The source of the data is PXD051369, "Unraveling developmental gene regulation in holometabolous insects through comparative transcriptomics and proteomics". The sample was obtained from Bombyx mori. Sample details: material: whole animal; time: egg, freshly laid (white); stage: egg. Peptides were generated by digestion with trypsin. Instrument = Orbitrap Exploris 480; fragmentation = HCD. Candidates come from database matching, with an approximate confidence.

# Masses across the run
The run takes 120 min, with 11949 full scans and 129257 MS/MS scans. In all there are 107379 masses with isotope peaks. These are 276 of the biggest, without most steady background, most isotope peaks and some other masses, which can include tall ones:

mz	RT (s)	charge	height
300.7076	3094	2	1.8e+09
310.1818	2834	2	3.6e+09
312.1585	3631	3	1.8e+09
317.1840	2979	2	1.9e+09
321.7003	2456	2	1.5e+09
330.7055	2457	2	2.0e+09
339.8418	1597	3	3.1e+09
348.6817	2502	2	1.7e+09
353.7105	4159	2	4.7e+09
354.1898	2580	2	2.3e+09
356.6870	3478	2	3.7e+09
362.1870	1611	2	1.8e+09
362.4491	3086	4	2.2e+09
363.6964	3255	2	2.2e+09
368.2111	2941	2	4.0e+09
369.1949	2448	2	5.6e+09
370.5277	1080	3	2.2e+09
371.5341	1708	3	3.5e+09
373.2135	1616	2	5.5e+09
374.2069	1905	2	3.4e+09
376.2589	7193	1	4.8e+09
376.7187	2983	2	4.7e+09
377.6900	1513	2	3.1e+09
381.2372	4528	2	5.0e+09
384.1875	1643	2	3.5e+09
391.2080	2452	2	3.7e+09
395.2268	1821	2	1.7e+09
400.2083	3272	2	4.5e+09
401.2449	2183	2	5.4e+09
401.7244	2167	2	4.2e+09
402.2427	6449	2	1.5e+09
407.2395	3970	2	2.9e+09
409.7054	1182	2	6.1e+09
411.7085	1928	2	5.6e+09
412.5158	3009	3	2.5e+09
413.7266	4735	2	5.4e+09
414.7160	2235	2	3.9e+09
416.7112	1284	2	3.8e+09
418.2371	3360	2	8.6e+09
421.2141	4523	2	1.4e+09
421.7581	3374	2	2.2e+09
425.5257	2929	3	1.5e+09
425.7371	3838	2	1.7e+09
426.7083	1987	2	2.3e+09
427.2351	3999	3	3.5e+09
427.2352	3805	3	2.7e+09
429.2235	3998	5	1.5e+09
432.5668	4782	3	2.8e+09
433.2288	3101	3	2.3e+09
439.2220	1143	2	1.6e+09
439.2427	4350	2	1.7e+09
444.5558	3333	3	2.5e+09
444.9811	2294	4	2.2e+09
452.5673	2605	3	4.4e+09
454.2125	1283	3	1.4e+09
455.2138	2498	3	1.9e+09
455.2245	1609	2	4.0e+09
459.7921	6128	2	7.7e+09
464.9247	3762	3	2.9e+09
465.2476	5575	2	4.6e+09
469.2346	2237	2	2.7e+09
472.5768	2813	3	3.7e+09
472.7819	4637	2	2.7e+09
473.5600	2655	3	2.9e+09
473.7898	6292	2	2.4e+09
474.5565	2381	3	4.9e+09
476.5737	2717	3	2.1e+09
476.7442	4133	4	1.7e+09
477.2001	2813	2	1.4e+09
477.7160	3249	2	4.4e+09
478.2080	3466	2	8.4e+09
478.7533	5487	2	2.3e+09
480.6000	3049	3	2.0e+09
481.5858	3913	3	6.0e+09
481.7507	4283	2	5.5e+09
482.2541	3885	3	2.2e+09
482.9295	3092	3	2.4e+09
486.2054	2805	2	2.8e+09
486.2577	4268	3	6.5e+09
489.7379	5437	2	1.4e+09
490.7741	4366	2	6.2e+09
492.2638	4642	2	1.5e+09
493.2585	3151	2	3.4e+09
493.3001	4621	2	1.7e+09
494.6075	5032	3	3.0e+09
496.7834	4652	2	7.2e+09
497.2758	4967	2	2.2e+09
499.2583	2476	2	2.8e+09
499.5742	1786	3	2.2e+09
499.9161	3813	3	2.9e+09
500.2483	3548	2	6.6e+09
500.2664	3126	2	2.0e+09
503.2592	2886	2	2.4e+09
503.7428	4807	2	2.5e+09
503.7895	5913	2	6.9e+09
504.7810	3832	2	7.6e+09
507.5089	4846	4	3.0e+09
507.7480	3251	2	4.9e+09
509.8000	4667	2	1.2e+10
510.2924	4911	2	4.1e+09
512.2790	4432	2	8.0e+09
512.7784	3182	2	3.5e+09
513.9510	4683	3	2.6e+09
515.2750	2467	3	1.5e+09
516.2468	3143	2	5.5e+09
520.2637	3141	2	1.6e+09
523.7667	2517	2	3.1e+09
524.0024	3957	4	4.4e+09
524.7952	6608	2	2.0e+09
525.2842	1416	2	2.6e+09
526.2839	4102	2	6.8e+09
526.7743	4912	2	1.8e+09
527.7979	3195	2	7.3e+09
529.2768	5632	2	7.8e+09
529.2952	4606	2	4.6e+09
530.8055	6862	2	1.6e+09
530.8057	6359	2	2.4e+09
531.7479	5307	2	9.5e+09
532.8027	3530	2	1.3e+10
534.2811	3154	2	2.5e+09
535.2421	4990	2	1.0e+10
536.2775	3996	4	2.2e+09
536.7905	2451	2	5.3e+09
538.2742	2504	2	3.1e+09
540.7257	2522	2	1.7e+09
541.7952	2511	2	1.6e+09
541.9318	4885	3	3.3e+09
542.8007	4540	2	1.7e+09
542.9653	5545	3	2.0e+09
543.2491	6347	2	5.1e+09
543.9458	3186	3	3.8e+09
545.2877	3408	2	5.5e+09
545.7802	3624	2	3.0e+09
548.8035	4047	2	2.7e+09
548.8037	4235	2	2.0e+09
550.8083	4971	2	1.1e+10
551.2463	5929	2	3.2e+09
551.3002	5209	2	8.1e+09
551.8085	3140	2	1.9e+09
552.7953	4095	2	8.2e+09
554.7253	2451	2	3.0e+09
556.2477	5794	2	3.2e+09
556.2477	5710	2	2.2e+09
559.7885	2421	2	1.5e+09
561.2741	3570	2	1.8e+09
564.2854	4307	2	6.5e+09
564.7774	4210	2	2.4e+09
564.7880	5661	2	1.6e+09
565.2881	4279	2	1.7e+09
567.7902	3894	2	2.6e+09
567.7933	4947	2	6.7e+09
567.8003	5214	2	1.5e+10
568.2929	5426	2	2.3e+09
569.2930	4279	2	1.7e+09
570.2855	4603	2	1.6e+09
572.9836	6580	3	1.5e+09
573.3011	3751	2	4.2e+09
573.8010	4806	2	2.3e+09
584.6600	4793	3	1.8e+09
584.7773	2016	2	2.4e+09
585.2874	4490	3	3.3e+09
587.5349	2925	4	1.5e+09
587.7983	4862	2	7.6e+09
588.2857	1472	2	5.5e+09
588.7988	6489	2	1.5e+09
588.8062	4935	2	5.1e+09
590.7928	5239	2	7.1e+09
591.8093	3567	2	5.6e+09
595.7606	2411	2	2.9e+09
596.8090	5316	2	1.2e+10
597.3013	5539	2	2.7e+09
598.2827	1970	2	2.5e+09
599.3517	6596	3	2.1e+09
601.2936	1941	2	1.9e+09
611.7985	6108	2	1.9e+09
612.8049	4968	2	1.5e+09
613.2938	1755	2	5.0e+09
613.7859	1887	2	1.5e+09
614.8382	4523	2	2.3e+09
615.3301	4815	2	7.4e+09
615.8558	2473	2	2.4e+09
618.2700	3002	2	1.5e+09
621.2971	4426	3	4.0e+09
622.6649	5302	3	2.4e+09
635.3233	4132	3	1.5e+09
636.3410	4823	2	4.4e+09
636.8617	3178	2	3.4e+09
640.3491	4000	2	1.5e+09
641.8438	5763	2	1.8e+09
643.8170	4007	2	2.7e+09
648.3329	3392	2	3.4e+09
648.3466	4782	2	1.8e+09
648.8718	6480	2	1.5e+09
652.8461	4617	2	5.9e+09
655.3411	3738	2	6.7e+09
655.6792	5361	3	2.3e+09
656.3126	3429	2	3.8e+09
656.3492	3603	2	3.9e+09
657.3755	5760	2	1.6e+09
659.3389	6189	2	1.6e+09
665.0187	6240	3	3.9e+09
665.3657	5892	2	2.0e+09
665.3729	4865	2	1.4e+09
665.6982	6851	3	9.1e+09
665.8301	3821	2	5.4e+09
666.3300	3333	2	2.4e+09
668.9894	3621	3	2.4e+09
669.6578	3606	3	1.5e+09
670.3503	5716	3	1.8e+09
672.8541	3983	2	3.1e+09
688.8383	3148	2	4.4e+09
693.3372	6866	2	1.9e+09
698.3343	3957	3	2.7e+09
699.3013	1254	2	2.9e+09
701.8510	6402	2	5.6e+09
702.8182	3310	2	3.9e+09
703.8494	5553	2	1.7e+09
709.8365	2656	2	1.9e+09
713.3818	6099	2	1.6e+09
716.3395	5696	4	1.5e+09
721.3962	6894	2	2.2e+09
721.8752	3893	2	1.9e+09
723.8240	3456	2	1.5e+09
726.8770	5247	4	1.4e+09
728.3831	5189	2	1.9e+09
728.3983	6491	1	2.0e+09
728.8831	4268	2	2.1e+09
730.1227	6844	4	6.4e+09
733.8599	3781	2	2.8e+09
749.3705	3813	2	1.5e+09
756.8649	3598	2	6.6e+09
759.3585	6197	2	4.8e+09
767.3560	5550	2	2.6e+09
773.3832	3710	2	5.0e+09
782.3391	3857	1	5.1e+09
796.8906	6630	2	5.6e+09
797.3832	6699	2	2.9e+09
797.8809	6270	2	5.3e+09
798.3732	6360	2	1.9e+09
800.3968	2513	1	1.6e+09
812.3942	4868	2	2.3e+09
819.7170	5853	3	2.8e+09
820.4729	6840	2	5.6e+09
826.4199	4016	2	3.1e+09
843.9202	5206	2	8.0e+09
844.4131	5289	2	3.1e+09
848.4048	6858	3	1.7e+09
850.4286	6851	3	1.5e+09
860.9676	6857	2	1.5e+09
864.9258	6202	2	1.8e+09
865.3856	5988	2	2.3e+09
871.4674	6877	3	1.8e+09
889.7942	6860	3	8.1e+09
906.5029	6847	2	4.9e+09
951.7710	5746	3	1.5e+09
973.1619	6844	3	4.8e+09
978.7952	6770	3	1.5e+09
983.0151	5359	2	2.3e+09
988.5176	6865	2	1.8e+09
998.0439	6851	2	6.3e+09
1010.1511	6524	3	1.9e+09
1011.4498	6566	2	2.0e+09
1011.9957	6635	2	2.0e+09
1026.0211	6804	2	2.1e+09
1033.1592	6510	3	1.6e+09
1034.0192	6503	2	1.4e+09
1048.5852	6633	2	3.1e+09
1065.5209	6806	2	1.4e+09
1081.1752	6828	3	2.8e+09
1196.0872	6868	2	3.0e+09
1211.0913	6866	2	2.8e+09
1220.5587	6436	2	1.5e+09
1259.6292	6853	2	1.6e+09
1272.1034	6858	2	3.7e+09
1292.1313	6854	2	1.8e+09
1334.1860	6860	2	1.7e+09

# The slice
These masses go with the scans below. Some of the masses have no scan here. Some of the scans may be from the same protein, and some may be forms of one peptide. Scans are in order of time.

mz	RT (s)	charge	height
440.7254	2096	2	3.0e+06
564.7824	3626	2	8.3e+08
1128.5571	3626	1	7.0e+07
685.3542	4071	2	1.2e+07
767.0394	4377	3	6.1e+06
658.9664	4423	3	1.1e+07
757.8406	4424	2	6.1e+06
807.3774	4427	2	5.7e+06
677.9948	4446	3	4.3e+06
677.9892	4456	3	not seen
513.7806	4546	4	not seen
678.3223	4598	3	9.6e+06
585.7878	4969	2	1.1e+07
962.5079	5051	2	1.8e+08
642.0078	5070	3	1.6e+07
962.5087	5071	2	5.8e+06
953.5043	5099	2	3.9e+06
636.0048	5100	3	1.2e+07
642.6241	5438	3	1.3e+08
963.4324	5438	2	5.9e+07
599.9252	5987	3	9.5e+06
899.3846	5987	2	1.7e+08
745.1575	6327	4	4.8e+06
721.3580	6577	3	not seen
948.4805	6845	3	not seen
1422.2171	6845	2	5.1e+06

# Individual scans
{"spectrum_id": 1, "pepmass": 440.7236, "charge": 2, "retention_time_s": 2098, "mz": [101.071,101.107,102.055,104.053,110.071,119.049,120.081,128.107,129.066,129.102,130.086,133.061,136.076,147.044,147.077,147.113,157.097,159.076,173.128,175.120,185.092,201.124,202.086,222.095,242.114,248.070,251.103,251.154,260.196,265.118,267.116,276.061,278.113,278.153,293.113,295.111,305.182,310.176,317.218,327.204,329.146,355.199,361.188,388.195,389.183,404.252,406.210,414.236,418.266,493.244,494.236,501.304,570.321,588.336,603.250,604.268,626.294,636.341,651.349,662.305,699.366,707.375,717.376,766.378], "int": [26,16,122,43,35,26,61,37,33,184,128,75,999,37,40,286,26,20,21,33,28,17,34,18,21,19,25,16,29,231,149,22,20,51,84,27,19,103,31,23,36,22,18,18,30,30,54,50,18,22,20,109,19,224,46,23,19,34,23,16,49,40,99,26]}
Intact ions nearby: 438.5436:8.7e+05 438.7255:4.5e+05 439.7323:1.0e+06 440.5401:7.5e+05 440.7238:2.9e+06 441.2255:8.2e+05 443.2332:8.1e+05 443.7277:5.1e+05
Assigned peaks: 147.113 [y1], 260.196 [y2], 317.218 [y3], 404.252 [y4], 501.304 [y5], 251.154 [y5^2], 588.336 [y6], 717.376 [y7], 293.113 [b2], 129.102 [y1-H2O], 130.086 [y1-NH3], 570.321 [y6-H2O], 699.366 [y7-H2O], 603.250 [b6-H2O], 265.118 [a2], 157.097 [int(SP-CO)], 185.092 [int(SP)], 242.114 [int(PSG)], 329.146 [int(SPSG)], 355.199 [int(PSGI)], 101.107 [Imm-K], 102.055 [Imm-E], 136.076 [Imm-Y]
Sequence: YESPSGIK
Conf.: 99%
From: a variant or close relative of Apolipophorin protein (I, G1UIS8)

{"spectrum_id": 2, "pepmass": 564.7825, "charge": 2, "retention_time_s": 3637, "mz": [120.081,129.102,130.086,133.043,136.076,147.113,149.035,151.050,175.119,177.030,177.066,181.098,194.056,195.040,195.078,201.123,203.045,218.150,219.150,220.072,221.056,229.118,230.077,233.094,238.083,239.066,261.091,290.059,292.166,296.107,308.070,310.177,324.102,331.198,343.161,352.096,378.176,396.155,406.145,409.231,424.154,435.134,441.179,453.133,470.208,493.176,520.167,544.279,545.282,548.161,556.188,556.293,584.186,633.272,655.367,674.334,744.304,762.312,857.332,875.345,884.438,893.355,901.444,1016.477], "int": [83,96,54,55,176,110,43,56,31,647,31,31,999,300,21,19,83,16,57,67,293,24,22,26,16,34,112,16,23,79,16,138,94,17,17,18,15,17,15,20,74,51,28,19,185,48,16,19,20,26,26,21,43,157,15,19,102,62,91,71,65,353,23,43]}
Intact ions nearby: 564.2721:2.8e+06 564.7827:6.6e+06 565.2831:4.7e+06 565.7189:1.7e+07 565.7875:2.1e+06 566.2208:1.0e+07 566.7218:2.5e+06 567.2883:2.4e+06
Assigned peaks: 147.113 [y1], 218.150 [y2], 544.279 [y4], 229.118 [b2], 343.161 [b3], 129.102 [y1-H2O], 130.086 [y1-NH3], 201.123 [a2], 136.076 [Imm-Y]
Sequence: IDNLEYYAK
Conf.: 90%
From: a variant or close relative of Apolipophorin protein (I, G1UIS8)

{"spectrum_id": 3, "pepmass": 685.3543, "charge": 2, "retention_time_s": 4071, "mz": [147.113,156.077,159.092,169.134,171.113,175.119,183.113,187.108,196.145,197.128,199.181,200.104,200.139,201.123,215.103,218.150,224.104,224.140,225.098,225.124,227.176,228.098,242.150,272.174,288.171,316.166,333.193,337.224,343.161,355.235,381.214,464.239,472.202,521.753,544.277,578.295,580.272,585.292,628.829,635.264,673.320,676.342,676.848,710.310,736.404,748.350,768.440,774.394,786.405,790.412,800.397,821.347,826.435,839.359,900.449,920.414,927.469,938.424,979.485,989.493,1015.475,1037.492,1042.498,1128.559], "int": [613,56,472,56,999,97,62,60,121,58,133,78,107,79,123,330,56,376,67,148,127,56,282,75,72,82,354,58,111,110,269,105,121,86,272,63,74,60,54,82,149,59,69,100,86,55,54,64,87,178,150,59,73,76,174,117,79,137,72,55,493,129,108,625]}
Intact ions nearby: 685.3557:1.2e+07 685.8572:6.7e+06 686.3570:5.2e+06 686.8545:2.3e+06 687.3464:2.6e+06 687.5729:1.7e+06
Against scan 2, this peptide measures about 241.14 Da heavier. Recurring here: that scan's y1, y2 and y4.
Assigned peaks: 147.113 [y1], 218.150 [y2], 381.214 [y3], 544.277 [y4], 673.320 [y5], 786.405 [y6], 900.449 [y7], 1015.475 [y8], 1128.559 [y9], 628.829 [y10^2], 242.150 [b2], 355.235 [b3], 826.435 [b7], 989.493 [b8], 200.139 [y2-H2O], 201.123 [y2-NH3], 224.140 [b2-H2O], 225.124 [b2-NH3], 337.224 [b3-H2O], 676.848 [prec-NH3^2], 343.161 [int(IDN)], 472.202 [int(DNLE)]
Sequence: [Acetyl]-AKIDNLEYYAK
Conf.: 85%
From: a variant or close relative of Apolipophorin protein (I, G1UIS8)

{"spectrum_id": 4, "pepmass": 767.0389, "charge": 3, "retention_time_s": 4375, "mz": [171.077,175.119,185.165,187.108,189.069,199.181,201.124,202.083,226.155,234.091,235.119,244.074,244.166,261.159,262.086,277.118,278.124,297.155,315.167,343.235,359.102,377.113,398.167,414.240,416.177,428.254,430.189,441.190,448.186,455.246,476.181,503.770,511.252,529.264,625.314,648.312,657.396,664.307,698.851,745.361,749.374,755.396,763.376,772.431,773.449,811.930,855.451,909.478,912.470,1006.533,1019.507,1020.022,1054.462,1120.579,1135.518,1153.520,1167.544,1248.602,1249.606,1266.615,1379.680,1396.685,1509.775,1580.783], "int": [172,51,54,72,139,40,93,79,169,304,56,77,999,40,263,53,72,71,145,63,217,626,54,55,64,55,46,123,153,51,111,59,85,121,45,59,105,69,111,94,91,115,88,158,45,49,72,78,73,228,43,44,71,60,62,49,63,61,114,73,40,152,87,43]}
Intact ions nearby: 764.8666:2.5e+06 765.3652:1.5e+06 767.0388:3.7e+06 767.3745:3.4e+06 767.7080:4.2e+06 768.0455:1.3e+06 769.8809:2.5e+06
Assigned peaks: 244.166 [y2], 343.235 [y3], 657.396 [y6], 772.431 [y7], 909.478 [y8], 455.246 [y8^2], 1006.533 [y9], 503.770 [y9^2], 1120.579 [y10], 1249.606 [y11], 625.314 [y11^2], 1396.685 [y12], 698.851 [y12^2], 1509.775 [y13], 755.396 [y13^2], 811.930 [y14^2], 855.451 [y15^2], 912.470 [y16^2], 1019.507 [y18^2], 262.086 [b2], 377.113 [b3], 476.181 [b4], 226.155 [y2-H2O], 244.074 [b2-H2O], 359.102 [b3-H2O], 234.091 [a2], 448.186 [a4], 201.124 [int(SI)], 202.083 [int(NS)], 235.119 [int(PH)], 261.159 [int(IF)], 277.118 [int(FE)], 297.155 [int(NSI-H2O)], 315.167 [int(NSI)], 416.177 [int(DVNS)], 428.254 [int(NSII)], 664.307 [int(PHS[Formyl]GEK)]
Sequence: C[Carbamidomethyl]TDVNSIIFENPHS[Formyl]GEKVPK
Conf.: 65%
Other candidates: C[Carbamidomethyl]TDVNSIIFENPHSGEK[Formyl]VPK - 25%
Positional isomers that this scan does not fully resolve.
From: a variant or close relative of Apolipophorin protein (I, G1UIS8)

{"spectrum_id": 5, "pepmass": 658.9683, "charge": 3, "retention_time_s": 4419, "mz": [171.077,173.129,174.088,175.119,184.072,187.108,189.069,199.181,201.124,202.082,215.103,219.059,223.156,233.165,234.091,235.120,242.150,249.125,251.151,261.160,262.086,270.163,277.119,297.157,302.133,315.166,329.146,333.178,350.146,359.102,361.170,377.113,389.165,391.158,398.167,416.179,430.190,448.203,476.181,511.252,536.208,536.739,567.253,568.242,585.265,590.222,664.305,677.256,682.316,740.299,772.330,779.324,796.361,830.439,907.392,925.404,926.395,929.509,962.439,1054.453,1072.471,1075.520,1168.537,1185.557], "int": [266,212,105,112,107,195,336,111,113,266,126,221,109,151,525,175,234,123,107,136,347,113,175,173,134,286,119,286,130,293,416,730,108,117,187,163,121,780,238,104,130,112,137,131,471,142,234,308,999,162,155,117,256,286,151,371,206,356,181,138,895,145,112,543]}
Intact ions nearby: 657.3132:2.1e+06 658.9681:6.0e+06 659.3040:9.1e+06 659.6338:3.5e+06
Assigned peaks: 333.178 [y3], 448.203 [y4], 585.265 [y5], 682.316 [y6], 796.361 [y7], 925.404 [y8], 1072.471 [y9], 536.739 [y9^2], 1185.557 [y10], 262.086 [b2], 377.113 [b3], 476.181 [b4], 590.222 [b5], 677.256 [b6], 315.166 [y3-H2O], 430.190 [y4-H2O], 567.253 [y5-H2O], 568.242 [y5-NH3], 664.305 [y6-H2O], 907.392 [y8-H2O], 1054.453 [y9-H2O], 1168.537 [y10-NH3], 359.102 [b3-H2O], 772.330 [b7-H2O], 234.091 [a2], 173.129 [int(SI-CO)], 174.088 [int(NS-CO)], 184.072 [int(NS-H2O)], 187.108 [int(DV-CO)], 201.124 [int(SI)], 202.082 [int(NS)], 215.103 [int(DV)], 233.165 [int(IF-CO)], 235.120 [int(PH)], 249.125 [int(FE-CO)], 261.160 [int(IF)], 277.119 [int(FE)], 329.146 [int(DVN)], 350.146 [int(PHS[Formyl])], 416.179 [int(DVNS)], 536.208 [int(PHS[Formyl]GE)]
Sequence: C[Carbamidomethyl]TDVNSIIFENPHS[Formyl]GEK
Conf.: 70%
Other candidates: C[Carbamidomethyl]TDVNSIIFENPHSGEK[Formyl] - 15%
Positional isomers that this scan does not fully resolve.
From: a variant or close relative of Apolipophorin protein (I, G1UIS8)

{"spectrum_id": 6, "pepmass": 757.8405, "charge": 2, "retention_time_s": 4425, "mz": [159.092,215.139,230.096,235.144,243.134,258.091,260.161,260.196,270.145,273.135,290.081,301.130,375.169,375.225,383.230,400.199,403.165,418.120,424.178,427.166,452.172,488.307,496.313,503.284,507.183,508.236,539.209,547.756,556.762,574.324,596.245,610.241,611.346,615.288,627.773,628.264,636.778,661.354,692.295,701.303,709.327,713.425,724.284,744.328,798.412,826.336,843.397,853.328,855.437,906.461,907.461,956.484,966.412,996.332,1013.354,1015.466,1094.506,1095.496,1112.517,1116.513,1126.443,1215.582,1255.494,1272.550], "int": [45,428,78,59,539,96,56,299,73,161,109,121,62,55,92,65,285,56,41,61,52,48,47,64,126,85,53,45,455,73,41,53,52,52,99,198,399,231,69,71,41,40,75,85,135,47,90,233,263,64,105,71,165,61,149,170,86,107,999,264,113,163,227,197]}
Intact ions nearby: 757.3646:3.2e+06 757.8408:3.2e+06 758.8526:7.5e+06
Assigned peaks: 260.196 [y2], 503.284 [y4], 574.324 [y5], 661.354 [y6], 798.412 [y7], 855.437 [y8], 1015.466 [y9], 508.236 [y9^2], 1112.517 [y10], 556.762 [y10^2], 1272.550 [y11], 636.778 [y11^2], 701.303 [y12^2], 243.134 [b2], 403.165 [b3], 1126.443 [b10], 1255.494 [b11], 1094.506 [y10-H2O], 1095.496 [y10-NH3], 547.756 [y10-H2O^2], 627.773 [y11-H2O^2], 628.264 [y11-NH3^2], 692.295 [y12-H2O^2], 215.139 [a2], 375.169 [a3], 230.096 [int(C[Carbamidomethyl]P-CO)], 258.091 [int(C[Carbamidomethyl]P)], 290.081 [int(EC[Carbamidomethyl])], 418.120 [int(C[Carbamidomethyl]PC[Carbamidomethyl])], 452.172 [int(PC[Carbamidomethyl]GH)], 610.241 [int(PC[Carbamidomethyl]GHSA)]
Sequence: IEC[Carbamidomethyl]PC[Carbamidomethyl]GHSANEIK
Conf.: 99%
From: a variant or close relative of Apolipophorin protein (I, G1UIS8)

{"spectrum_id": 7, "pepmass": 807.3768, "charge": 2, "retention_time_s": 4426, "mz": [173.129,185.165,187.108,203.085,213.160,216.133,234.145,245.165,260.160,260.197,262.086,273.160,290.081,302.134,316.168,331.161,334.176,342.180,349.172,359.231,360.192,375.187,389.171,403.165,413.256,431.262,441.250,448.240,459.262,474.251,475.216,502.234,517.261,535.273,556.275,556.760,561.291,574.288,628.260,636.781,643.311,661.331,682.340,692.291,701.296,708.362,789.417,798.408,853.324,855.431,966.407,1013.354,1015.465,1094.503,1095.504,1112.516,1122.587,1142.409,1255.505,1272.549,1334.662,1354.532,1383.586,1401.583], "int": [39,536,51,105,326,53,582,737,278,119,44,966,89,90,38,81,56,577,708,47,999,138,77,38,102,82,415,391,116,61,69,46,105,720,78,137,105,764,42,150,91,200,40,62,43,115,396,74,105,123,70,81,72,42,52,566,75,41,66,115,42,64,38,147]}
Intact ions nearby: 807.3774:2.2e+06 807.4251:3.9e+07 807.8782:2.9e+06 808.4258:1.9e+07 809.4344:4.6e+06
Against scan 6, the neutral mass is about 99.07 Da heavier. Recurring here: scan 6's y7, y8, y9, y10, y10^2, y11, y11^2 and y12^2. Moved by the same mass: scan 6's b3 to 502.234 (b4 here).
Assigned peaks: 260.197 [y2], 798.408 [y7], 855.431 [y8], 1015.465 [y9], 1112.516 [y10], 556.760 [y10^2], 1272.549 [y11], 636.781 [y11^2], 1401.583 [y12], 701.296 [y12^2], 213.160 [b2], 502.234 [b4], 1354.532 [b12], 1094.503 [y10-H2O], 1095.504 [y10-NH3], 1255.505 [y11-NH3], 628.260 [y11-NH3^2], 1383.586 [y12-H2O], 692.291 [y12-H2O^2], 185.165 [a2], 403.165 [int(IEC[Carbamidomethyl])]
Sequence: VIEC[Carbamidomethyl]PC[Carbamidomethyl]GHSANEIK
Conf.: 99%
From: a variant or close relative of Apolipophorin protein (I, G1UIS8)

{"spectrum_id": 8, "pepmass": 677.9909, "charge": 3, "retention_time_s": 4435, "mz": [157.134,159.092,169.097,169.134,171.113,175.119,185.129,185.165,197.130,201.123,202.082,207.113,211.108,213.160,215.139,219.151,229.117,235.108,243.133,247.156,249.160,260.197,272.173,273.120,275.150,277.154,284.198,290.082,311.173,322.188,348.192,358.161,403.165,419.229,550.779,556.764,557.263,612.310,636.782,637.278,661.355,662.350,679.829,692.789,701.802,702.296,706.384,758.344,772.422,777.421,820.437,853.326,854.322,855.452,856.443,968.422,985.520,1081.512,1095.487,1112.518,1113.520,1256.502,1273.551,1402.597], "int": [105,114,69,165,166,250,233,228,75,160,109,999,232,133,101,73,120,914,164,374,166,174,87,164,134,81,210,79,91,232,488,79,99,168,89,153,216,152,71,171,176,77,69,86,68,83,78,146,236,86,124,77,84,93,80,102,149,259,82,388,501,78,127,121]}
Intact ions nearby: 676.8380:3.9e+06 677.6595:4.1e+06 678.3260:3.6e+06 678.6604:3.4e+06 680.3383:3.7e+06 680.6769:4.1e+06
Compared with scan 7, this peptide measures about 418.21 Da heavier. The peaks in common include scan 7's y2, y10, y10^2 and y11^2.
Assigned peaks: 260.197 [y2], 661.355 [y6], 1112.518 [y10], 556.764 [y10^2], 636.782 [y11^2], 235.108 [b2], 348.192 [b3], 419.229 [b4], 1095.487 [y10-NH3], 692.789 [y12-NH3^2], 207.113 [a2], 273.120 [int(SAN)], 284.198 [int(LAV)], 403.165 [int(IEC[Carbamidomethyl])], 1113.520 [y10+i]
Sequence: AYLAVIEC[Carbamidomethyl]PC[Carbamidomethyl]GHSANEIK
Conf.: 90%
From: a variant or close relative of Apolipophorin protein (I, G1UIS8)

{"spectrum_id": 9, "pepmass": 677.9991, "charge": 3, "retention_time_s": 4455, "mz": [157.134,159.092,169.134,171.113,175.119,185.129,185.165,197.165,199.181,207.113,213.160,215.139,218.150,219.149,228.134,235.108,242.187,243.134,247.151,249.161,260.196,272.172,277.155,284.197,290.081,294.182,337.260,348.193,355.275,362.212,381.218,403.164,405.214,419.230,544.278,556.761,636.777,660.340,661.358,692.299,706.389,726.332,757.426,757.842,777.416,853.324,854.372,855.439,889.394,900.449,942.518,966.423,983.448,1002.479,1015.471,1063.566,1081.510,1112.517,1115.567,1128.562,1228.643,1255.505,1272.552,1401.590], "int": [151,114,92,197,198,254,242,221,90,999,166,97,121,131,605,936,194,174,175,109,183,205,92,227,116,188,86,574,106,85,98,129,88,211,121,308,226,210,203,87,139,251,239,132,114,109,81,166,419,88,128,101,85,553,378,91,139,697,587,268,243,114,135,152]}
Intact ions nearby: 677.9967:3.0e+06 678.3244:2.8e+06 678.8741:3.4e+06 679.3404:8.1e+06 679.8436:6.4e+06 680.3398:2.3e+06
Same precursor as scan 8 and at about the same time. Recurring here: scan 8's b2, b3, b4, y2, y6, y10, y10^2 and y11^2.
Assigned peaks: 260.196 [y2], 661.358 [y6], 855.439 [y8], 1015.471 [y9], 1112.517 [y10], 556.761 [y10^2], 1272.552 [y11], 636.777 [y11^2], 1401.590 [y12], 757.842 [y13^2], 235.108 [b2], 348.193 [b3], 419.230 [b4], 692.299 [y12-H2O^2], 207.113 [a2], 284.197 [int(LAV)], 403.164 [int(IEC[Carbamidomethyl])]
Sequence: AYLAVIEC[Carbamidomethyl]PC[Carbamidomethyl]GHSANEIK
Conf.: 90%
From: a variant or close relative of Apolipophorin protein (I, G1UIS8)
Likely interfering peptide: KLILYSTDEFK (2+), giving 242.187 [b2], 294.182 [y2], 726.332 [y6], 889.394 [y7], 1002.479 [y8], 1063.566 [b9], 1115.567 [y9], 1228.643 [y10]

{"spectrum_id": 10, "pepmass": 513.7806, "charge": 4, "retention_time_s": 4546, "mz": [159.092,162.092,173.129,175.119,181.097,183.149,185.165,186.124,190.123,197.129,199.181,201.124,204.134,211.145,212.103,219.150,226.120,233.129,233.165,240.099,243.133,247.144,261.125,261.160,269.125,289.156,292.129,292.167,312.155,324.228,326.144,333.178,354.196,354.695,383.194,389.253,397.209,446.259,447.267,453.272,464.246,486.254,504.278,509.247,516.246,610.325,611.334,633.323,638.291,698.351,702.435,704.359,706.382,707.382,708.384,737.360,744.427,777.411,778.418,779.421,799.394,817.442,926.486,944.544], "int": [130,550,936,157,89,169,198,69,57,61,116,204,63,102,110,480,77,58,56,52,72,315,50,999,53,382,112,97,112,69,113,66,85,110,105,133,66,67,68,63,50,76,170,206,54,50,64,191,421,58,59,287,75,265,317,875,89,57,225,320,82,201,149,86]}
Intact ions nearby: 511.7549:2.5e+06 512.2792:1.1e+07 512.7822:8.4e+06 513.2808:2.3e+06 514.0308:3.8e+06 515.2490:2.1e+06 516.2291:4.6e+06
Assigned peaks: 389.253 [y4], 504.278 [y5], 633.323 [y6], 704.359 [y7], 817.442 [y8], 926.486 [y16^2], 201.124 [b2], 944.544 [b8], 464.246 [y9-H2O^2], 173.129 [a2], 324.228 [int(PIL)], 453.272 [int(PILE)]
Sequence: SIYKPILEYQLAEDGGKK
Conf.: 90%
From: a variant or close relative of Apolipophorin protein (I, G1UIS8)
Likely interfering peptide: VFAPYLEGK (2+), giving 204.134 [y2], 247.144 [b2], 333.178 [y3], 446.259 [y4], 706.382 [y6], 777.411 [y7]

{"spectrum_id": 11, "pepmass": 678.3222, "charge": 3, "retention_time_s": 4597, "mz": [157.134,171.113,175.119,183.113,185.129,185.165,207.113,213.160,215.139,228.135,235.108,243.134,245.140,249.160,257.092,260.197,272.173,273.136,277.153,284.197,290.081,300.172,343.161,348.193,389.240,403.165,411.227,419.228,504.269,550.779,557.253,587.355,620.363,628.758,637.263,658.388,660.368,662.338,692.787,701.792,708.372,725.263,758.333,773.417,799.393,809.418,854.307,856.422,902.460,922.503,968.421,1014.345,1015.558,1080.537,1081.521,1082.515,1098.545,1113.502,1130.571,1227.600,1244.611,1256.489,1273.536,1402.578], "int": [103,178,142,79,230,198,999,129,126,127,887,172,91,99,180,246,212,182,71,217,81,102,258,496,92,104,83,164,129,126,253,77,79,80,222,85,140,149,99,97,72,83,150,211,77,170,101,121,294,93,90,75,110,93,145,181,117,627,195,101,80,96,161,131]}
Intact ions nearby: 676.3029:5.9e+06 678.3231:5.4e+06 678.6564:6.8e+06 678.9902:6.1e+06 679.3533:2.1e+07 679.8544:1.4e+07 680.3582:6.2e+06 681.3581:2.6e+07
Relative to scan 9, this peptide measures about 0.97 Da heavier. Shared peaks include scan 9's b2, b3, b4 and y2. Moved by the same mass, divided by the ion's charge: scan 9's y6 to 662.338, y8 to 856.422, y10 to 1113.502, y10^2 to 557.253, y11 to 1273.536.
Assigned peaks: 260.197 [y2], 389.240 [y3], 504.269 [y4], 662.338 [y6], 799.393 [y7], 856.422 [y8], 1113.502 [y10], 557.253 [y10^2], 1273.536 [y11], 637.263 [y11^2], 1402.578 [y12], 701.792 [y12^2], 758.333 [y13^2], 235.108 [b2], 348.193 [b3], 419.228 [b4], 628.758 [y11-NH3^2], 692.787 [y12-H2O^2], 207.113 [a2], 157.134 [int(LA-CO)], 171.113 [int(AV)], 185.129 [int(LA)], 185.165 [int(VI-CO)], 213.160 [int(VI)], 215.139 [int(IE-CO)], 243.134 [int(IE)], 249.160 [int(YL-CO)], 277.153 [int(YL)], 284.197 [int(LAV)], 290.081 [int(EC[Carbamidomethyl])], 403.165 [int(IEC[Carbamidomethyl])]
Sequence: AYLAVIEC[Carbamidomethyl]PC[Carbamidomethyl]GHSAN[Deamidated]EIK
Conf.: 99%
From: a variant or close relative of Apolipophorin protein (I, G1UIS8)

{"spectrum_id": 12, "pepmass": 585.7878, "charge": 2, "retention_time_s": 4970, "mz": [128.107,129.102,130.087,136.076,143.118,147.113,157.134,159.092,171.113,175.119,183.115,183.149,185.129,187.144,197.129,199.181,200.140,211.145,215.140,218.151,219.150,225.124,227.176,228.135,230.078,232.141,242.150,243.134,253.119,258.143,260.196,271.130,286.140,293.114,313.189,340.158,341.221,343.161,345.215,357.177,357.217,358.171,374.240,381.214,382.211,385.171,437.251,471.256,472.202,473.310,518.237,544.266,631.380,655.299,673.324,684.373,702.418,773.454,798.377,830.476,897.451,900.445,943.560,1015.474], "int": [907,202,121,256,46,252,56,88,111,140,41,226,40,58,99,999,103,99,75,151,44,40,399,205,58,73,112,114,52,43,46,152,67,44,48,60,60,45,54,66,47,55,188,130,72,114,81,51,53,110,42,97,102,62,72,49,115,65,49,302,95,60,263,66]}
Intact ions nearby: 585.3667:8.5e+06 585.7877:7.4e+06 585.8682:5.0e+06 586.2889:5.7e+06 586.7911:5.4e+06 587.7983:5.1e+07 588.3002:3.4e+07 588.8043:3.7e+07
Against scan 2, this peptide measures about 42.01 Da heavier. Recurring here: scan 2's y1 and y2. Moved by the same mass: that scan's b2 to 271.130, b3 to 385.171.
Assigned peaks: 147.113 [y1], 218.151 [y2], 381.214 [y3], 673.324 [y5], 900.445 [y7], 1015.474 [y8], 271.130 [b2], 385.171 [b3], 129.102 [y1-H2O], 130.087 [y1-NH3], 200.140 [y2-H2O], 253.119 [b2-H2O], 128.107 [a1], 243.134 [a2], 357.177 [a3], 343.161 [int(DNL)], 472.202 [int(DNLE)], 136.076 [Imm-Y]
Sequence: [Acetyl]-IDNLEYYAK
Conf.: 85%
From: a variant or close relative of Apolipophorin protein (I, G1UIS8)

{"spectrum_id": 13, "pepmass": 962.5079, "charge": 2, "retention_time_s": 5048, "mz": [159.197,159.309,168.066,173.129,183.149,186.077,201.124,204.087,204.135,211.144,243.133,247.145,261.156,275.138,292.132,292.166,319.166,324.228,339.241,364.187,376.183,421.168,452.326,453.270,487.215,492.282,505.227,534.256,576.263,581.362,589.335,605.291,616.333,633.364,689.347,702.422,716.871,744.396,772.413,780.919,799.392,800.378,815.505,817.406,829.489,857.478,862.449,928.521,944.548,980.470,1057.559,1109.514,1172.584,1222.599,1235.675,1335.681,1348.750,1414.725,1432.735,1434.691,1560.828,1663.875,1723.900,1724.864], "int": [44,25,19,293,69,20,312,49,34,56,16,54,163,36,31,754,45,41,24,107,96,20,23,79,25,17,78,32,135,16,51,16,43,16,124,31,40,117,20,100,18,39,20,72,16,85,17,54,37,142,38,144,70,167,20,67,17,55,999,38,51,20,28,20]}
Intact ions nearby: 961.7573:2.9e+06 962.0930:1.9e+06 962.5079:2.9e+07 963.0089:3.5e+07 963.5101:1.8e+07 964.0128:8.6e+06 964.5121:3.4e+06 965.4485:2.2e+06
Compared with scan 10, this peptide measures about 128.09 Da lighter. The peaks in common include that scan's b2 and b8. Moved by the same mass: scan 10's y4 to 261.156 (y3 here), y5 to 376.183 (y4 here), y6 to 505.227 (y5 here), y7 to 576.263 (y6 here), y8 to 689.347 (y7 here).
Assigned peaks: 204.135 [y2], 261.156 [y3], 376.183 [y4], 505.227 [y5], 576.263 [y6], 689.347 [y7], 817.406 [y8], 980.470 [y9], 1109.514 [y10], 1222.599 [y11], 1335.681 [y12], 1432.735 [y13], 716.871 [y13^2], 1560.828 [y14], 780.919 [y14^2], 1723.900 [y15], 862.449 [y15^2], 201.124 [b2], 364.187 [b3], 492.282 [b4], 589.335 [b5], 702.422 [b6], 815.505 [b7], 944.548 [b8], 1235.675 [b10], 1348.750 [b11], 1663.875 [b14], 487.215 [y5-H2O], 799.392 [y8-H2O], 800.378 [y8-NH3], 1414.725 [y13-H2O], 772.413 [y14-NH3^2], 173.129 [a2], 183.149 [int(PI-CO)], 211.144 [int(PI)], 243.133 [int(LE)], 292.132 [int(YQ)], 292.166 [int(YK)], 324.228 [int(PIL)], 339.241 [int(KPI)], 452.326 [int(KPIL)], 453.270 [int(PILE)], 534.256 [int(LEYQ)], 616.333 [int(PILEY)], 744.396 [int(PILEYQ)]
Sequence: SIYKPILEYQLAEDGGK
Conf.: 99%
From: a variant or close relative of Apolipophorin protein (I, G1UIS8)

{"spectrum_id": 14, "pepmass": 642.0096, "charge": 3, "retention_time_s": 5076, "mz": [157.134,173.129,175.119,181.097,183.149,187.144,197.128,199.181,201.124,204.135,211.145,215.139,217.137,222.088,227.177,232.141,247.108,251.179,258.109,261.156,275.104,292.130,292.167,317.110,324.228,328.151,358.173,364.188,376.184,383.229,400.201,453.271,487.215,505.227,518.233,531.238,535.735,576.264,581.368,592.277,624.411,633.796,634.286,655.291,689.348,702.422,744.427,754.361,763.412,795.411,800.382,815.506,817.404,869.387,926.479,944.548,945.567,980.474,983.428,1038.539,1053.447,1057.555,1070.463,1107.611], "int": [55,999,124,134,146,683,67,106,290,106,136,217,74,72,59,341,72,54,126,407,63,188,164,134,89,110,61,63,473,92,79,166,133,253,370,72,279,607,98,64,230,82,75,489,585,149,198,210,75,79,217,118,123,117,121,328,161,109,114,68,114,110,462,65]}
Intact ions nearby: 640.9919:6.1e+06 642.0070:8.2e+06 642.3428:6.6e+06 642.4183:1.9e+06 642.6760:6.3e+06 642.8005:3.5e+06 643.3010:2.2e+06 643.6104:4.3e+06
Same neutral mass as scan 13, in a different charge state and at about the same time. Shared peaks include scan 13's y2, y3, y4, y5, y6, y7, y8 and y9.
Assigned peaks: 204.135 [y2], 261.156 [y3], 376.184 [y4], 505.227 [y5], 576.264 [y6], 689.348 [y7], 817.404 [y8], 980.474 [y9], 201.124 [b2], 364.188 [b3], 702.422 [b6], 815.506 [b7], 944.548 [b8], 1107.611 [b9], 358.173 [y4-H2O], 487.215 [y5-H2O], 800.382 [y8-NH3], 400.201 [y8-H2O^2], 173.129 [a2], 183.149 [int(PI-CO)], 199.181 [int(IL-CO)], 211.145 [int(PI)], 227.177 [int(IL)], 292.130 [int(YQ)], 292.167 [int(YK)], 324.228 [int(PIL)], 453.271 [int(PILE)]
Sequence: SIYKPILEYQLAEDGGK
Conf.: 99%
From: a variant or close relative of Apolipophorin protein (I, G1UIS8)

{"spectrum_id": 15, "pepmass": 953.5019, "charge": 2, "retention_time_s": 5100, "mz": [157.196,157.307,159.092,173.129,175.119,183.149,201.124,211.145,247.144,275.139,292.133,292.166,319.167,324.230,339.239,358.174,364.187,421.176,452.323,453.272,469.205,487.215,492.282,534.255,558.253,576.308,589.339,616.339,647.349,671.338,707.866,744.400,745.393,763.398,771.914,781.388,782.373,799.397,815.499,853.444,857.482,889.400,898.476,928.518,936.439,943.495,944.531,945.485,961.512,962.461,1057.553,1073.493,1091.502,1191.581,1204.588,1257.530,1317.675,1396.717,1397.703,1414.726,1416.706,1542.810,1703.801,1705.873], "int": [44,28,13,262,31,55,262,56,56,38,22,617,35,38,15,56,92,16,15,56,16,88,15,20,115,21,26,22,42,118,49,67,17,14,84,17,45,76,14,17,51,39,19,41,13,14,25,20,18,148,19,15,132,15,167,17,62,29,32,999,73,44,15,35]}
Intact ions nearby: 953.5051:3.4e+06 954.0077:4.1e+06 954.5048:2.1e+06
Against scan 13, this peptide measures about 18.01 Da lighter. The peaks in common include scan 13's b2, b3, b4, b5 and b7. Shifted by that mass: that scan's y4 to 358.174, y5 to 487.215, y6 to 558.253, y7 to 671.338, y8 to 799.397.
Assigned peaks: 358.174 [y4], 487.215 [y5], 558.253 [y6], 671.338 [y7], 799.397 [y8], 962.461 [y9], 1091.502 [y10], 1204.588 [y11], 1317.675 [y12], 1414.726 [y13], 707.866 [y13^2], 1542.810 [y14], 771.914 [y14^2], 1705.873 [y15], 853.444 [y15^2], 201.124 [b2], 364.187 [b3], 492.282 [b4], 589.339 [b5], 815.499 [b7], 469.205 [y5-H2O], 781.388 [y8-H2O], 782.373 [y8-NH3], 1073.493 [y10-H2O], 1396.717 [y13-H2O], 1397.703 [y13-NH3], 763.398 [y14-NH3^2], 173.129 [a2], 183.149 [int(PI-CO)], 211.145 [int(PI)], 292.166 [int(YK)], 324.230 [int(PIL)], 339.239 [int(KPI)], 421.176 [int(EYQ)], 452.323 [int(KPIL)], 453.272 [int(PILE)], 534.255 [int(LEYQ)], 616.339 [int(PILEY)]
Sequence: SIYKPILEYQLAED[Dehydrated]GGK
Conf.: 80%
From: a variant or close relative of Apolipophorin protein (I, G1UIS8), if the peptide is right

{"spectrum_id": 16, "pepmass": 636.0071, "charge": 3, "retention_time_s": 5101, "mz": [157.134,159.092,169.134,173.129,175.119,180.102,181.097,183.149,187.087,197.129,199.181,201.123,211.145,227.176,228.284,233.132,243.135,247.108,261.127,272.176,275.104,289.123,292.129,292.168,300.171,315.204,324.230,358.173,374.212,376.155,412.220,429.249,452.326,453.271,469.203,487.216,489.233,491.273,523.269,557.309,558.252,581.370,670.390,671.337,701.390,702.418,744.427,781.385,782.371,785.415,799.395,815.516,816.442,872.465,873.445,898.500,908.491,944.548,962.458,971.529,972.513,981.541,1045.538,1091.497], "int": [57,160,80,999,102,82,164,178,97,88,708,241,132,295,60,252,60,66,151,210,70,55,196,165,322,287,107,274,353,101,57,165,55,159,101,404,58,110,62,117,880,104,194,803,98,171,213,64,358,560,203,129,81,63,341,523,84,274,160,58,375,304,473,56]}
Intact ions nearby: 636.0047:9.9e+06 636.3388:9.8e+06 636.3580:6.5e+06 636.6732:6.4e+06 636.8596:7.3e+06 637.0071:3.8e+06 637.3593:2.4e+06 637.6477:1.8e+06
Compared with scan 13, the neutral mass is about 18.00 Da lighter. The peaks in common include scan 13's b2, b6 and b8. Moved by the same mass: that scan's y4 to 358.173, y5 to 487.216, y6 to 558.252, y7 to 671.337, y8 to 799.395.
Assigned peaks: 358.173 [y4], 487.216 [y5], 558.252 [y6], 671.337 [y7], 799.395 [y8], 962.458 [y9], 1091.497 [y10], 201.123 [b2], 702.418 [b6], 944.548 [b8], 469.203 [y5-H2O], 781.385 [y8-H2O], 782.371 [y8-NH3], 701.390 [b12-H2O^2], 173.129 [a2], 324.230 [int(PIL)], 452.326 [int(KPIL)], 453.271 [int(PILE)]
Sequence: SIYKPILEYQLAED[Dehydrated]GGK
Conf.: 85%
From: a variant or close relative of Apolipophorin protein (I, G1UIS8)

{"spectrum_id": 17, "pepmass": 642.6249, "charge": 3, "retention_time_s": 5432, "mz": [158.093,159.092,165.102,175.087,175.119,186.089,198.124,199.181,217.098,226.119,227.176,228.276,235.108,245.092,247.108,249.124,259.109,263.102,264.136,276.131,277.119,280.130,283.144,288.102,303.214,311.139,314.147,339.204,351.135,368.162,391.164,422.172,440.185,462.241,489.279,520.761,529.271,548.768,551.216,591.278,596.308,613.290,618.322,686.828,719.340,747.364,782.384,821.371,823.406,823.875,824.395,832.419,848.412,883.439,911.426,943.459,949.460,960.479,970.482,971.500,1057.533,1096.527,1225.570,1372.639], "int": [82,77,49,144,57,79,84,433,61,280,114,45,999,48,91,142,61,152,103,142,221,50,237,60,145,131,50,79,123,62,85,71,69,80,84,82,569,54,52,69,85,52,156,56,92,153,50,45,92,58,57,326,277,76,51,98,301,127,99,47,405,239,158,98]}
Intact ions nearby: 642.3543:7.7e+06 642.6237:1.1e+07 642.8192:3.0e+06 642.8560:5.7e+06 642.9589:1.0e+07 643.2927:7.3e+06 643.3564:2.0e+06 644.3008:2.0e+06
Assigned peaks: 303.214 [y2], 489.279 [y4], 618.322 [y5], 747.364 [y6], 848.412 [y7], 949.460 [y8], 1096.527 [y9], 548.768 [y9^2], 1225.570 [y10], 613.290 [y10^2], 1372.639 [y11], 686.828 [y11^2], 263.102 [b2], 391.164 [b3], 823.875 [y13-NH3^2], 245.092 [b2-H2O], 235.108 [a2], 422.172 [int(YFE-H2O)], 440.185 [int(YFE)]
Sequence: DFQYFEFTTEEADRK
Conf.: 99%
From: a variant or close relative of Apolipophorin protein (I, G1UIS8)

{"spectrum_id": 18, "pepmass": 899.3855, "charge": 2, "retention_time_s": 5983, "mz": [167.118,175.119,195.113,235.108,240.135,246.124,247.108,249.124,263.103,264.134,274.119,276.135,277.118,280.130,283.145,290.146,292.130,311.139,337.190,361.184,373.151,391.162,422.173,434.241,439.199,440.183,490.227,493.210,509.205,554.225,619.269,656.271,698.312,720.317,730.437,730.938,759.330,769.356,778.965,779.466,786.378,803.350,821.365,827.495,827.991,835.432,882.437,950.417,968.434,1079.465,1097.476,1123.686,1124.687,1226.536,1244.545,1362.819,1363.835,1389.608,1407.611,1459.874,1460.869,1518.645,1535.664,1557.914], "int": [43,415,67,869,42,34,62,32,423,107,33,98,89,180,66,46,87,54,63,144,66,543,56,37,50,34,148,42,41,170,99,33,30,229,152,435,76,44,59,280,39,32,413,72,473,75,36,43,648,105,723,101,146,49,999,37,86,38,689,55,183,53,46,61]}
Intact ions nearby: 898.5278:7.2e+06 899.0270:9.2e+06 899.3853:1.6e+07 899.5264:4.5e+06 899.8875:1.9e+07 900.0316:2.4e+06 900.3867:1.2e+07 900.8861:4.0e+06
Against scan 17, the neutral mass is about 128.10 Da lighter. Recurring here: scan 17's b2 and b3. Moved by the same mass: that scan's y2 to 175.119 (y1 here), y4 to 361.184 (y3 here), y5 to 490.227 (y4 here), y6 to 619.269 (y5 here), y7 to 720.317 (y6 here).
Assigned peaks: 175.119 [y1], 290.146 [y2], 361.184 [y3], 490.227 [y4], 619.269 [y5], 720.317 [y6], 821.365 [y7], 968.434 [y8], 1097.476 [y9], 1244.545 [y10], 1407.611 [y11], 1535.664 [y12], 263.103 [b2], 391.162 [b3], 554.225 [b4], 803.350 [y7-H2O], 950.417 [y8-H2O], 1079.465 [y9-H2O], 1226.536 [y10-H2O], 1389.608 [y11-H2O], 1518.645 [y12-NH3], 759.330 [y12-H2O^2], 373.151 [b3-H2O], 235.108 [a2], 249.124 [int(FT)], 264.134 [int(QY-CO)], 276.135 [int(FQ)], 277.118 [int(FE)], 283.145 [int(YF-CO)], 292.130 [int(QY)], 311.139 [int(YF)], 422.173 [int(YFE-H2O)], 439.199 [int(FQY)], 440.183 [int(YFE)]
Sequence: DFQYFEFTTEEADR
Conf.: 99%
From: a variant or close relative of Apolipophorin protein (I, G1UIS8)
Likely interfering peptide: AAPPPPAAPISSIPVAAIR (2+), giving 240.135 [b3], 337.190 [b4], 434.241 [b5], 1123.686 [y11], 1362.819 [y14], 1459.874 [y15]

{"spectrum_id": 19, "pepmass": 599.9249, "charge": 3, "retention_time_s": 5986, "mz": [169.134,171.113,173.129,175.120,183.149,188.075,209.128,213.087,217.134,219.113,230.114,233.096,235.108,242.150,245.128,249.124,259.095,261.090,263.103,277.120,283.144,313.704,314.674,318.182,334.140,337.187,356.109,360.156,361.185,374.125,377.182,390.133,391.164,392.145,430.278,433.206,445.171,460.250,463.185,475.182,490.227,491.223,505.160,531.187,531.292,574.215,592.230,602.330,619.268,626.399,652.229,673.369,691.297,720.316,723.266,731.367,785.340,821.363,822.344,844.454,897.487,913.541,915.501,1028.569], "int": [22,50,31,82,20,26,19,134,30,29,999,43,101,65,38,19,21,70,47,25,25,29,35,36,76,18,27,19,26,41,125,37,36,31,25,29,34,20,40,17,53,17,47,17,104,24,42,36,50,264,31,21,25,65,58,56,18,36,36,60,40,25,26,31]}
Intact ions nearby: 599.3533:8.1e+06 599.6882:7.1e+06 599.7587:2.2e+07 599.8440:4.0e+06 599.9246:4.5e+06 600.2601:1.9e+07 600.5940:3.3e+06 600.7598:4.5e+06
Same neutral mass as scan 18, at another charge and at about the same time. The peaks in common include scan 18's b2, b3, y1, y3, y4, y5, y6 and y7.
Assigned peaks: 175.120 [y1], 361.185 [y3], 490.227 [y4], 619.268 [y5], 720.316 [y6], 821.363 [y7], 263.103 [b2], 391.164 [b3], 235.108 [a2]
Sequence: DFQYFEFTTEEADR
Conf.: 90%
From: a variant or close relative of Apolipophorin protein (I, G1UIS8)
Likely interfering peptide: AAPPPPAAPISSIPVAAIR (3+), giving 337.187 [b4], 430.278 [y4], 531.292 [b6], 602.330 [b7], 626.399 [y6], 673.369 [b8]

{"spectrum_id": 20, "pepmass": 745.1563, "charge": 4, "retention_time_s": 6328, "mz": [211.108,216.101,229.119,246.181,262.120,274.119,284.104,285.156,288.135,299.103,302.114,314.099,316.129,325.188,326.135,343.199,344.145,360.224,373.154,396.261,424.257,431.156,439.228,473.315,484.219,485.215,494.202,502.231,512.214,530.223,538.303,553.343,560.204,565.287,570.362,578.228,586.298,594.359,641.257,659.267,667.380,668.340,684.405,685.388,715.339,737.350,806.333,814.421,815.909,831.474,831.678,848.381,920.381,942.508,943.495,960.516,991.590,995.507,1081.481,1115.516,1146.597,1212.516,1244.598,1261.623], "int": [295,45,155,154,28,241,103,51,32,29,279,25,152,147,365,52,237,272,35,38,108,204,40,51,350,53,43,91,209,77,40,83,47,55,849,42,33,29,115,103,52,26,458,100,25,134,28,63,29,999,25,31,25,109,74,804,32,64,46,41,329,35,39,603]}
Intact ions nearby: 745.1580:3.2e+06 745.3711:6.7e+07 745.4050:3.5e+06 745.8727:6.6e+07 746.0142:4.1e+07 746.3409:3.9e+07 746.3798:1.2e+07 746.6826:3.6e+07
Assigned peaks: 995.507 [y8], 815.909 [y14^2], 285.156 [b3], 991.590 [b10], 942.508 [b19^2]
Sequence: GNLIPKPASLVASVTYANSVSVLDDKYR
Conf.: 60%
From: a variant or close relative of Apolipophorin protein (I, G1UIS8), if the peptide is right
Likely interfering peptide: EVDWEFNPLNVK (2+), giving 229.119 [b2], 246.181 [y2], 344.145 [b3], 360.224 [y3], 530.223 [b4], 570.362 [y5], 659.267 [b5], 684.405 [y6], 806.333 [b6], 831.474 [y7], 920.381 [b7], 960.516 [y8], 1146.597 [y9], 1261.623 [y10]

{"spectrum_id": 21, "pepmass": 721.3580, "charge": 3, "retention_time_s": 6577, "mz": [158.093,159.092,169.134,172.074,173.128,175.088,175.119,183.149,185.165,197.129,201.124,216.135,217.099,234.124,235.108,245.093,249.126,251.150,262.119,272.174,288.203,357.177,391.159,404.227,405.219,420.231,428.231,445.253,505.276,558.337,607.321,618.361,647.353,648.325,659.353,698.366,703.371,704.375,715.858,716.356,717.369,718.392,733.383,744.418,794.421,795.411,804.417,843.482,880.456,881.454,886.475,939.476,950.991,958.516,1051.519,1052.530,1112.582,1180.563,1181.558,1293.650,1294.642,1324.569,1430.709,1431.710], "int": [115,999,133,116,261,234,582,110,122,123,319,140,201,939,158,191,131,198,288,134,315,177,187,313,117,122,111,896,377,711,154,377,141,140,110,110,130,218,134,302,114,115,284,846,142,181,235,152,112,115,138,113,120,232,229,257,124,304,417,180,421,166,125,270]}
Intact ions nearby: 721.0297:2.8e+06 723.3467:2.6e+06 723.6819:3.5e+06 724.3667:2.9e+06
Assigned peaks: 175.119 [y1], 404.227 [y4], 505.276 [y5], 618.361 [y6], 733.383 [y7], 880.456 [y8], 1051.519 [y10], 1180.563 [y11], 1293.650 [y12], 1430.709 [y13], 715.858 [y13^2], 262.119 [b2], 391.159 [b3], 158.093 [y1-NH3], 716.356 [y7-NH3], 245.093 [b2-NH3], 234.124 [a2], 881.454 [y8+i], 1052.530 [y10+i], 1181.558 [y11+i]
Sequence: NFELN[Deamidated]IHLEGNFDLTGATR
Conf.: 80%
Other candidates: NFELNIHLEGNFDLTGATR picked at isotope +1 - 15%
From: a variant or close relative of Apolipophorin protein (I, G1UIS8)

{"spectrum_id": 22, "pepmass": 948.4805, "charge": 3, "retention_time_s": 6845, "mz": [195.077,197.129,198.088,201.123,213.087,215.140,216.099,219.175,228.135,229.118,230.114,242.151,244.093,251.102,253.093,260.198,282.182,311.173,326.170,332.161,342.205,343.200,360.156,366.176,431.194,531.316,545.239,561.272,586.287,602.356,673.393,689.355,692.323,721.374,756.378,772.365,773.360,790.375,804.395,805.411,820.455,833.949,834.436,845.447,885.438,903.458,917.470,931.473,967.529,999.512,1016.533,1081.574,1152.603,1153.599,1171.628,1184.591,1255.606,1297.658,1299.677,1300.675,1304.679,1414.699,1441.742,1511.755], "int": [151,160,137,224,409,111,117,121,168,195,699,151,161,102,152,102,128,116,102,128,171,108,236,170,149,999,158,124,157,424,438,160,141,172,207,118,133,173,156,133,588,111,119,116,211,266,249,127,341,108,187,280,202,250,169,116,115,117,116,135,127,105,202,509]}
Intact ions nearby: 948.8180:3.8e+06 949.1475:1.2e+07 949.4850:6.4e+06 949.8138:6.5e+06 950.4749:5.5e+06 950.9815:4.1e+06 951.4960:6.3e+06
Assigned peaks: 260.198 [y2], 531.316 [y5], 602.356 [y6], 673.393 [y7], 820.455 [y8], 967.529 [y9], 1081.574 [y10], 1152.603 [y11], 1299.677 [y12], 1414.699 [y13], 1511.755 [y14], 756.378 [y14^2], 230.114 [b2], 343.200 [b3], 586.287 [b5], 790.375 [b7], 903.458 [b8], 1016.533 [b9], 213.087 [b2-NH3], 326.170 [b3-NH3], 772.365 [b7-H2O], 773.360 [b7-NH3], 885.438 [b8-H2O], 999.512 [b9-NH3], 198.088 [int(NT-H2O)], 201.123 [int(SI)], 216.099 [int(NT)], 228.135 [int(LN)], 242.151 [int(QL)], 244.093 [int(NE)], 360.156 [int(PDF)], 431.194 [int(PDFA)], 545.239 [int(PDFAN)], 1153.599 [y11+i], 1300.675 [y12+i]
Sequence: TQLNEFGIINTTPDFANFFAAPSSIK
Conf.: 99%
From: a variant or close relative of Apolipophorin protein (I, G1UIS8)

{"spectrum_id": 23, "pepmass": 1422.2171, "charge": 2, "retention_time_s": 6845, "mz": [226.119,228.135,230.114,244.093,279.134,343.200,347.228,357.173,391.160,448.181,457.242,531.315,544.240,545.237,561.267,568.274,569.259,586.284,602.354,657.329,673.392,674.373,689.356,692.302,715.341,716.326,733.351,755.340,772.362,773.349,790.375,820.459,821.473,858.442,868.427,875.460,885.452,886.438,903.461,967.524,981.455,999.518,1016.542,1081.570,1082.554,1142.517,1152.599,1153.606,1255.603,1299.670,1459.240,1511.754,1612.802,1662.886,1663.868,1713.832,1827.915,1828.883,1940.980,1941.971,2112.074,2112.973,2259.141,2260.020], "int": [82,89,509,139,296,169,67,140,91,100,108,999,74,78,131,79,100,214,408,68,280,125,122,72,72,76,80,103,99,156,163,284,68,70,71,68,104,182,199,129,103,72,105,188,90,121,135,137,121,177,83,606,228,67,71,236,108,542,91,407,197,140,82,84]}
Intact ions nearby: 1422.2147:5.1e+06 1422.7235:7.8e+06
The same neutral mass as scan 22, at another charge and at about the same time. Recurring here: scan 22's y6, y7, y8, y9, y10, y11, y12 and y14.
Assigned peaks: 347.228 [y3], 531.315 [y5], 602.354 [y6], 673.392 [y7], 820.459 [y8], 967.524 [y9], 1081.570 [y10], 1152.599 [y11], 1299.670 [y12], 1511.754 [y14], 1612.802 [y15], 1713.832 [y16], 1827.915 [y17], 1940.980 [y18], 230.114 [b2], 343.200 [b3], 457.242 [b4], 586.284 [b5], 733.351 [b6], 790.375 [b7], 903.461 [b8], 1016.542 [b9], 568.274 [b5-H2O], 569.259 [b5-NH3], 715.341 [b6-H2O], 716.326 [b6-NH3], 772.362 [b7-H2O], 773.349 [b7-NH3], 885.452 [b8-H2O], 886.438 [b8-NH3], 999.518 [b9-NH3], 875.460 [a8], 228.135 [int(LN)], 244.093 [int(NE)], 391.160 [int(NEF)], 448.181 [int(NEFG)], 545.237 [int(PDFAN)], 692.302 [int(PDFANF)], 1153.606 [y11+i]
Sequence: TQLNEFGIINTTPDFANFFAAPSSIK
Conf.: 99%
From: a variant or close relative of Apolipophorin protein (I, G1UIS8)

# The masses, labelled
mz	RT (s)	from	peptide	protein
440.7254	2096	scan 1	YESPSGIK	a variant or close relative of I
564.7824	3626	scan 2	IDNLEYYAK	a variant or close relative of I
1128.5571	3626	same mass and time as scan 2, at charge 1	IDNLEYYAK	a variant or close relative of I
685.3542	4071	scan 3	[Acetyl]-AKIDNLEYYAK	a variant or close relative of I
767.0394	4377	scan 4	C[Carbamidomethyl]TDVNSIIFENPHS[Formyl]GEKVPK (site uncertain)	a variant or close relative of I
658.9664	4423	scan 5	C[Carbamidomethyl]TDVNSIIFENPHS[Formyl]GEK (site uncertain)	a variant or close relative of I
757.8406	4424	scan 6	IEC[Carbamidomethyl]PC[Carbamidomethyl]GHSANEIK	a variant or close relative of I
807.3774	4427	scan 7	VIEC[Carbamidomethyl]PC[Carbamidomethyl]GHSANEIK	a variant or close relative of I
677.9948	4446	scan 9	AYLAVIEC[Carbamidomethyl]PC[Carbamidomethyl]GHSANEIK	a variant or close relative of I
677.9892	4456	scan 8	AYLAVIEC[Carbamidomethyl]PC[Carbamidomethyl]GHSANEIK	a variant or close relative of I
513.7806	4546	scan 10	SIYKPILEYQLAEDGGKK	a variant or close relative of I
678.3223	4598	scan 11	AYLAVIEC[Carbamidomethyl]PC[Carbamidomethyl]GHSAN[Deamidated]EIK	a variant or close relative of I
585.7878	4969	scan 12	[Acetyl]-IDNLEYYAK	a variant or close relative of I
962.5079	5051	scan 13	SIYKPILEYQLAEDGGK	a variant or close relative of I
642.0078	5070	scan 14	SIYKPILEYQLAEDGGK	a variant or close relative of I
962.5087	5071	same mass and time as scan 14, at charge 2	SIYKPILEYQLAEDGGK	a variant or close relative of I
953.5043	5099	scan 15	SIYKPILEYQLAED[Dehydrated]GGK (uncertain)	a variant or close relative of I, if the peptide is right
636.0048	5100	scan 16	SIYKPILEYQLAED[Dehydrated]GGK	a variant or close relative of I
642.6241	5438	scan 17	DFQYFEFTTEEADRK	a variant or close relative of I
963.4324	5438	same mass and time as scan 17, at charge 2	DFQYFEFTTEEADRK	a variant or close relative of I
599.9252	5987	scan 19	DFQYFEFTTEEADR	a variant or close relative of I
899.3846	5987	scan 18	DFQYFEFTTEEADR	a variant or close relative of I
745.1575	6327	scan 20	GNLIPKPASLVASVTYANSVSVLDDKYR (uncertain)	a variant or close relative of I, if the peptide is right
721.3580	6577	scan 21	NFELN[Deamidated]IHLEGNFDLTGATR (modification uncertain)	a variant or close relative of I
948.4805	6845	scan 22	TQLNEFGIINTTPDFANFFAAPSSIK	a variant or close relative of I
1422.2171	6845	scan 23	TQLNEFGIINTTPDFANFFAAPSSIK	a variant or close relative of I

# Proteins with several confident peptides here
- Scans 1, 2, 3, 4, 5, 6, 7, 8, 9, 10, 11, 12, 13, 14, 16, 17, 18, 19, 21, 22 and 23: 14 peptides of Apolipophorin protein (I, G1UIS8) or of its close relatives. Scans 15 and 20 may belong here too.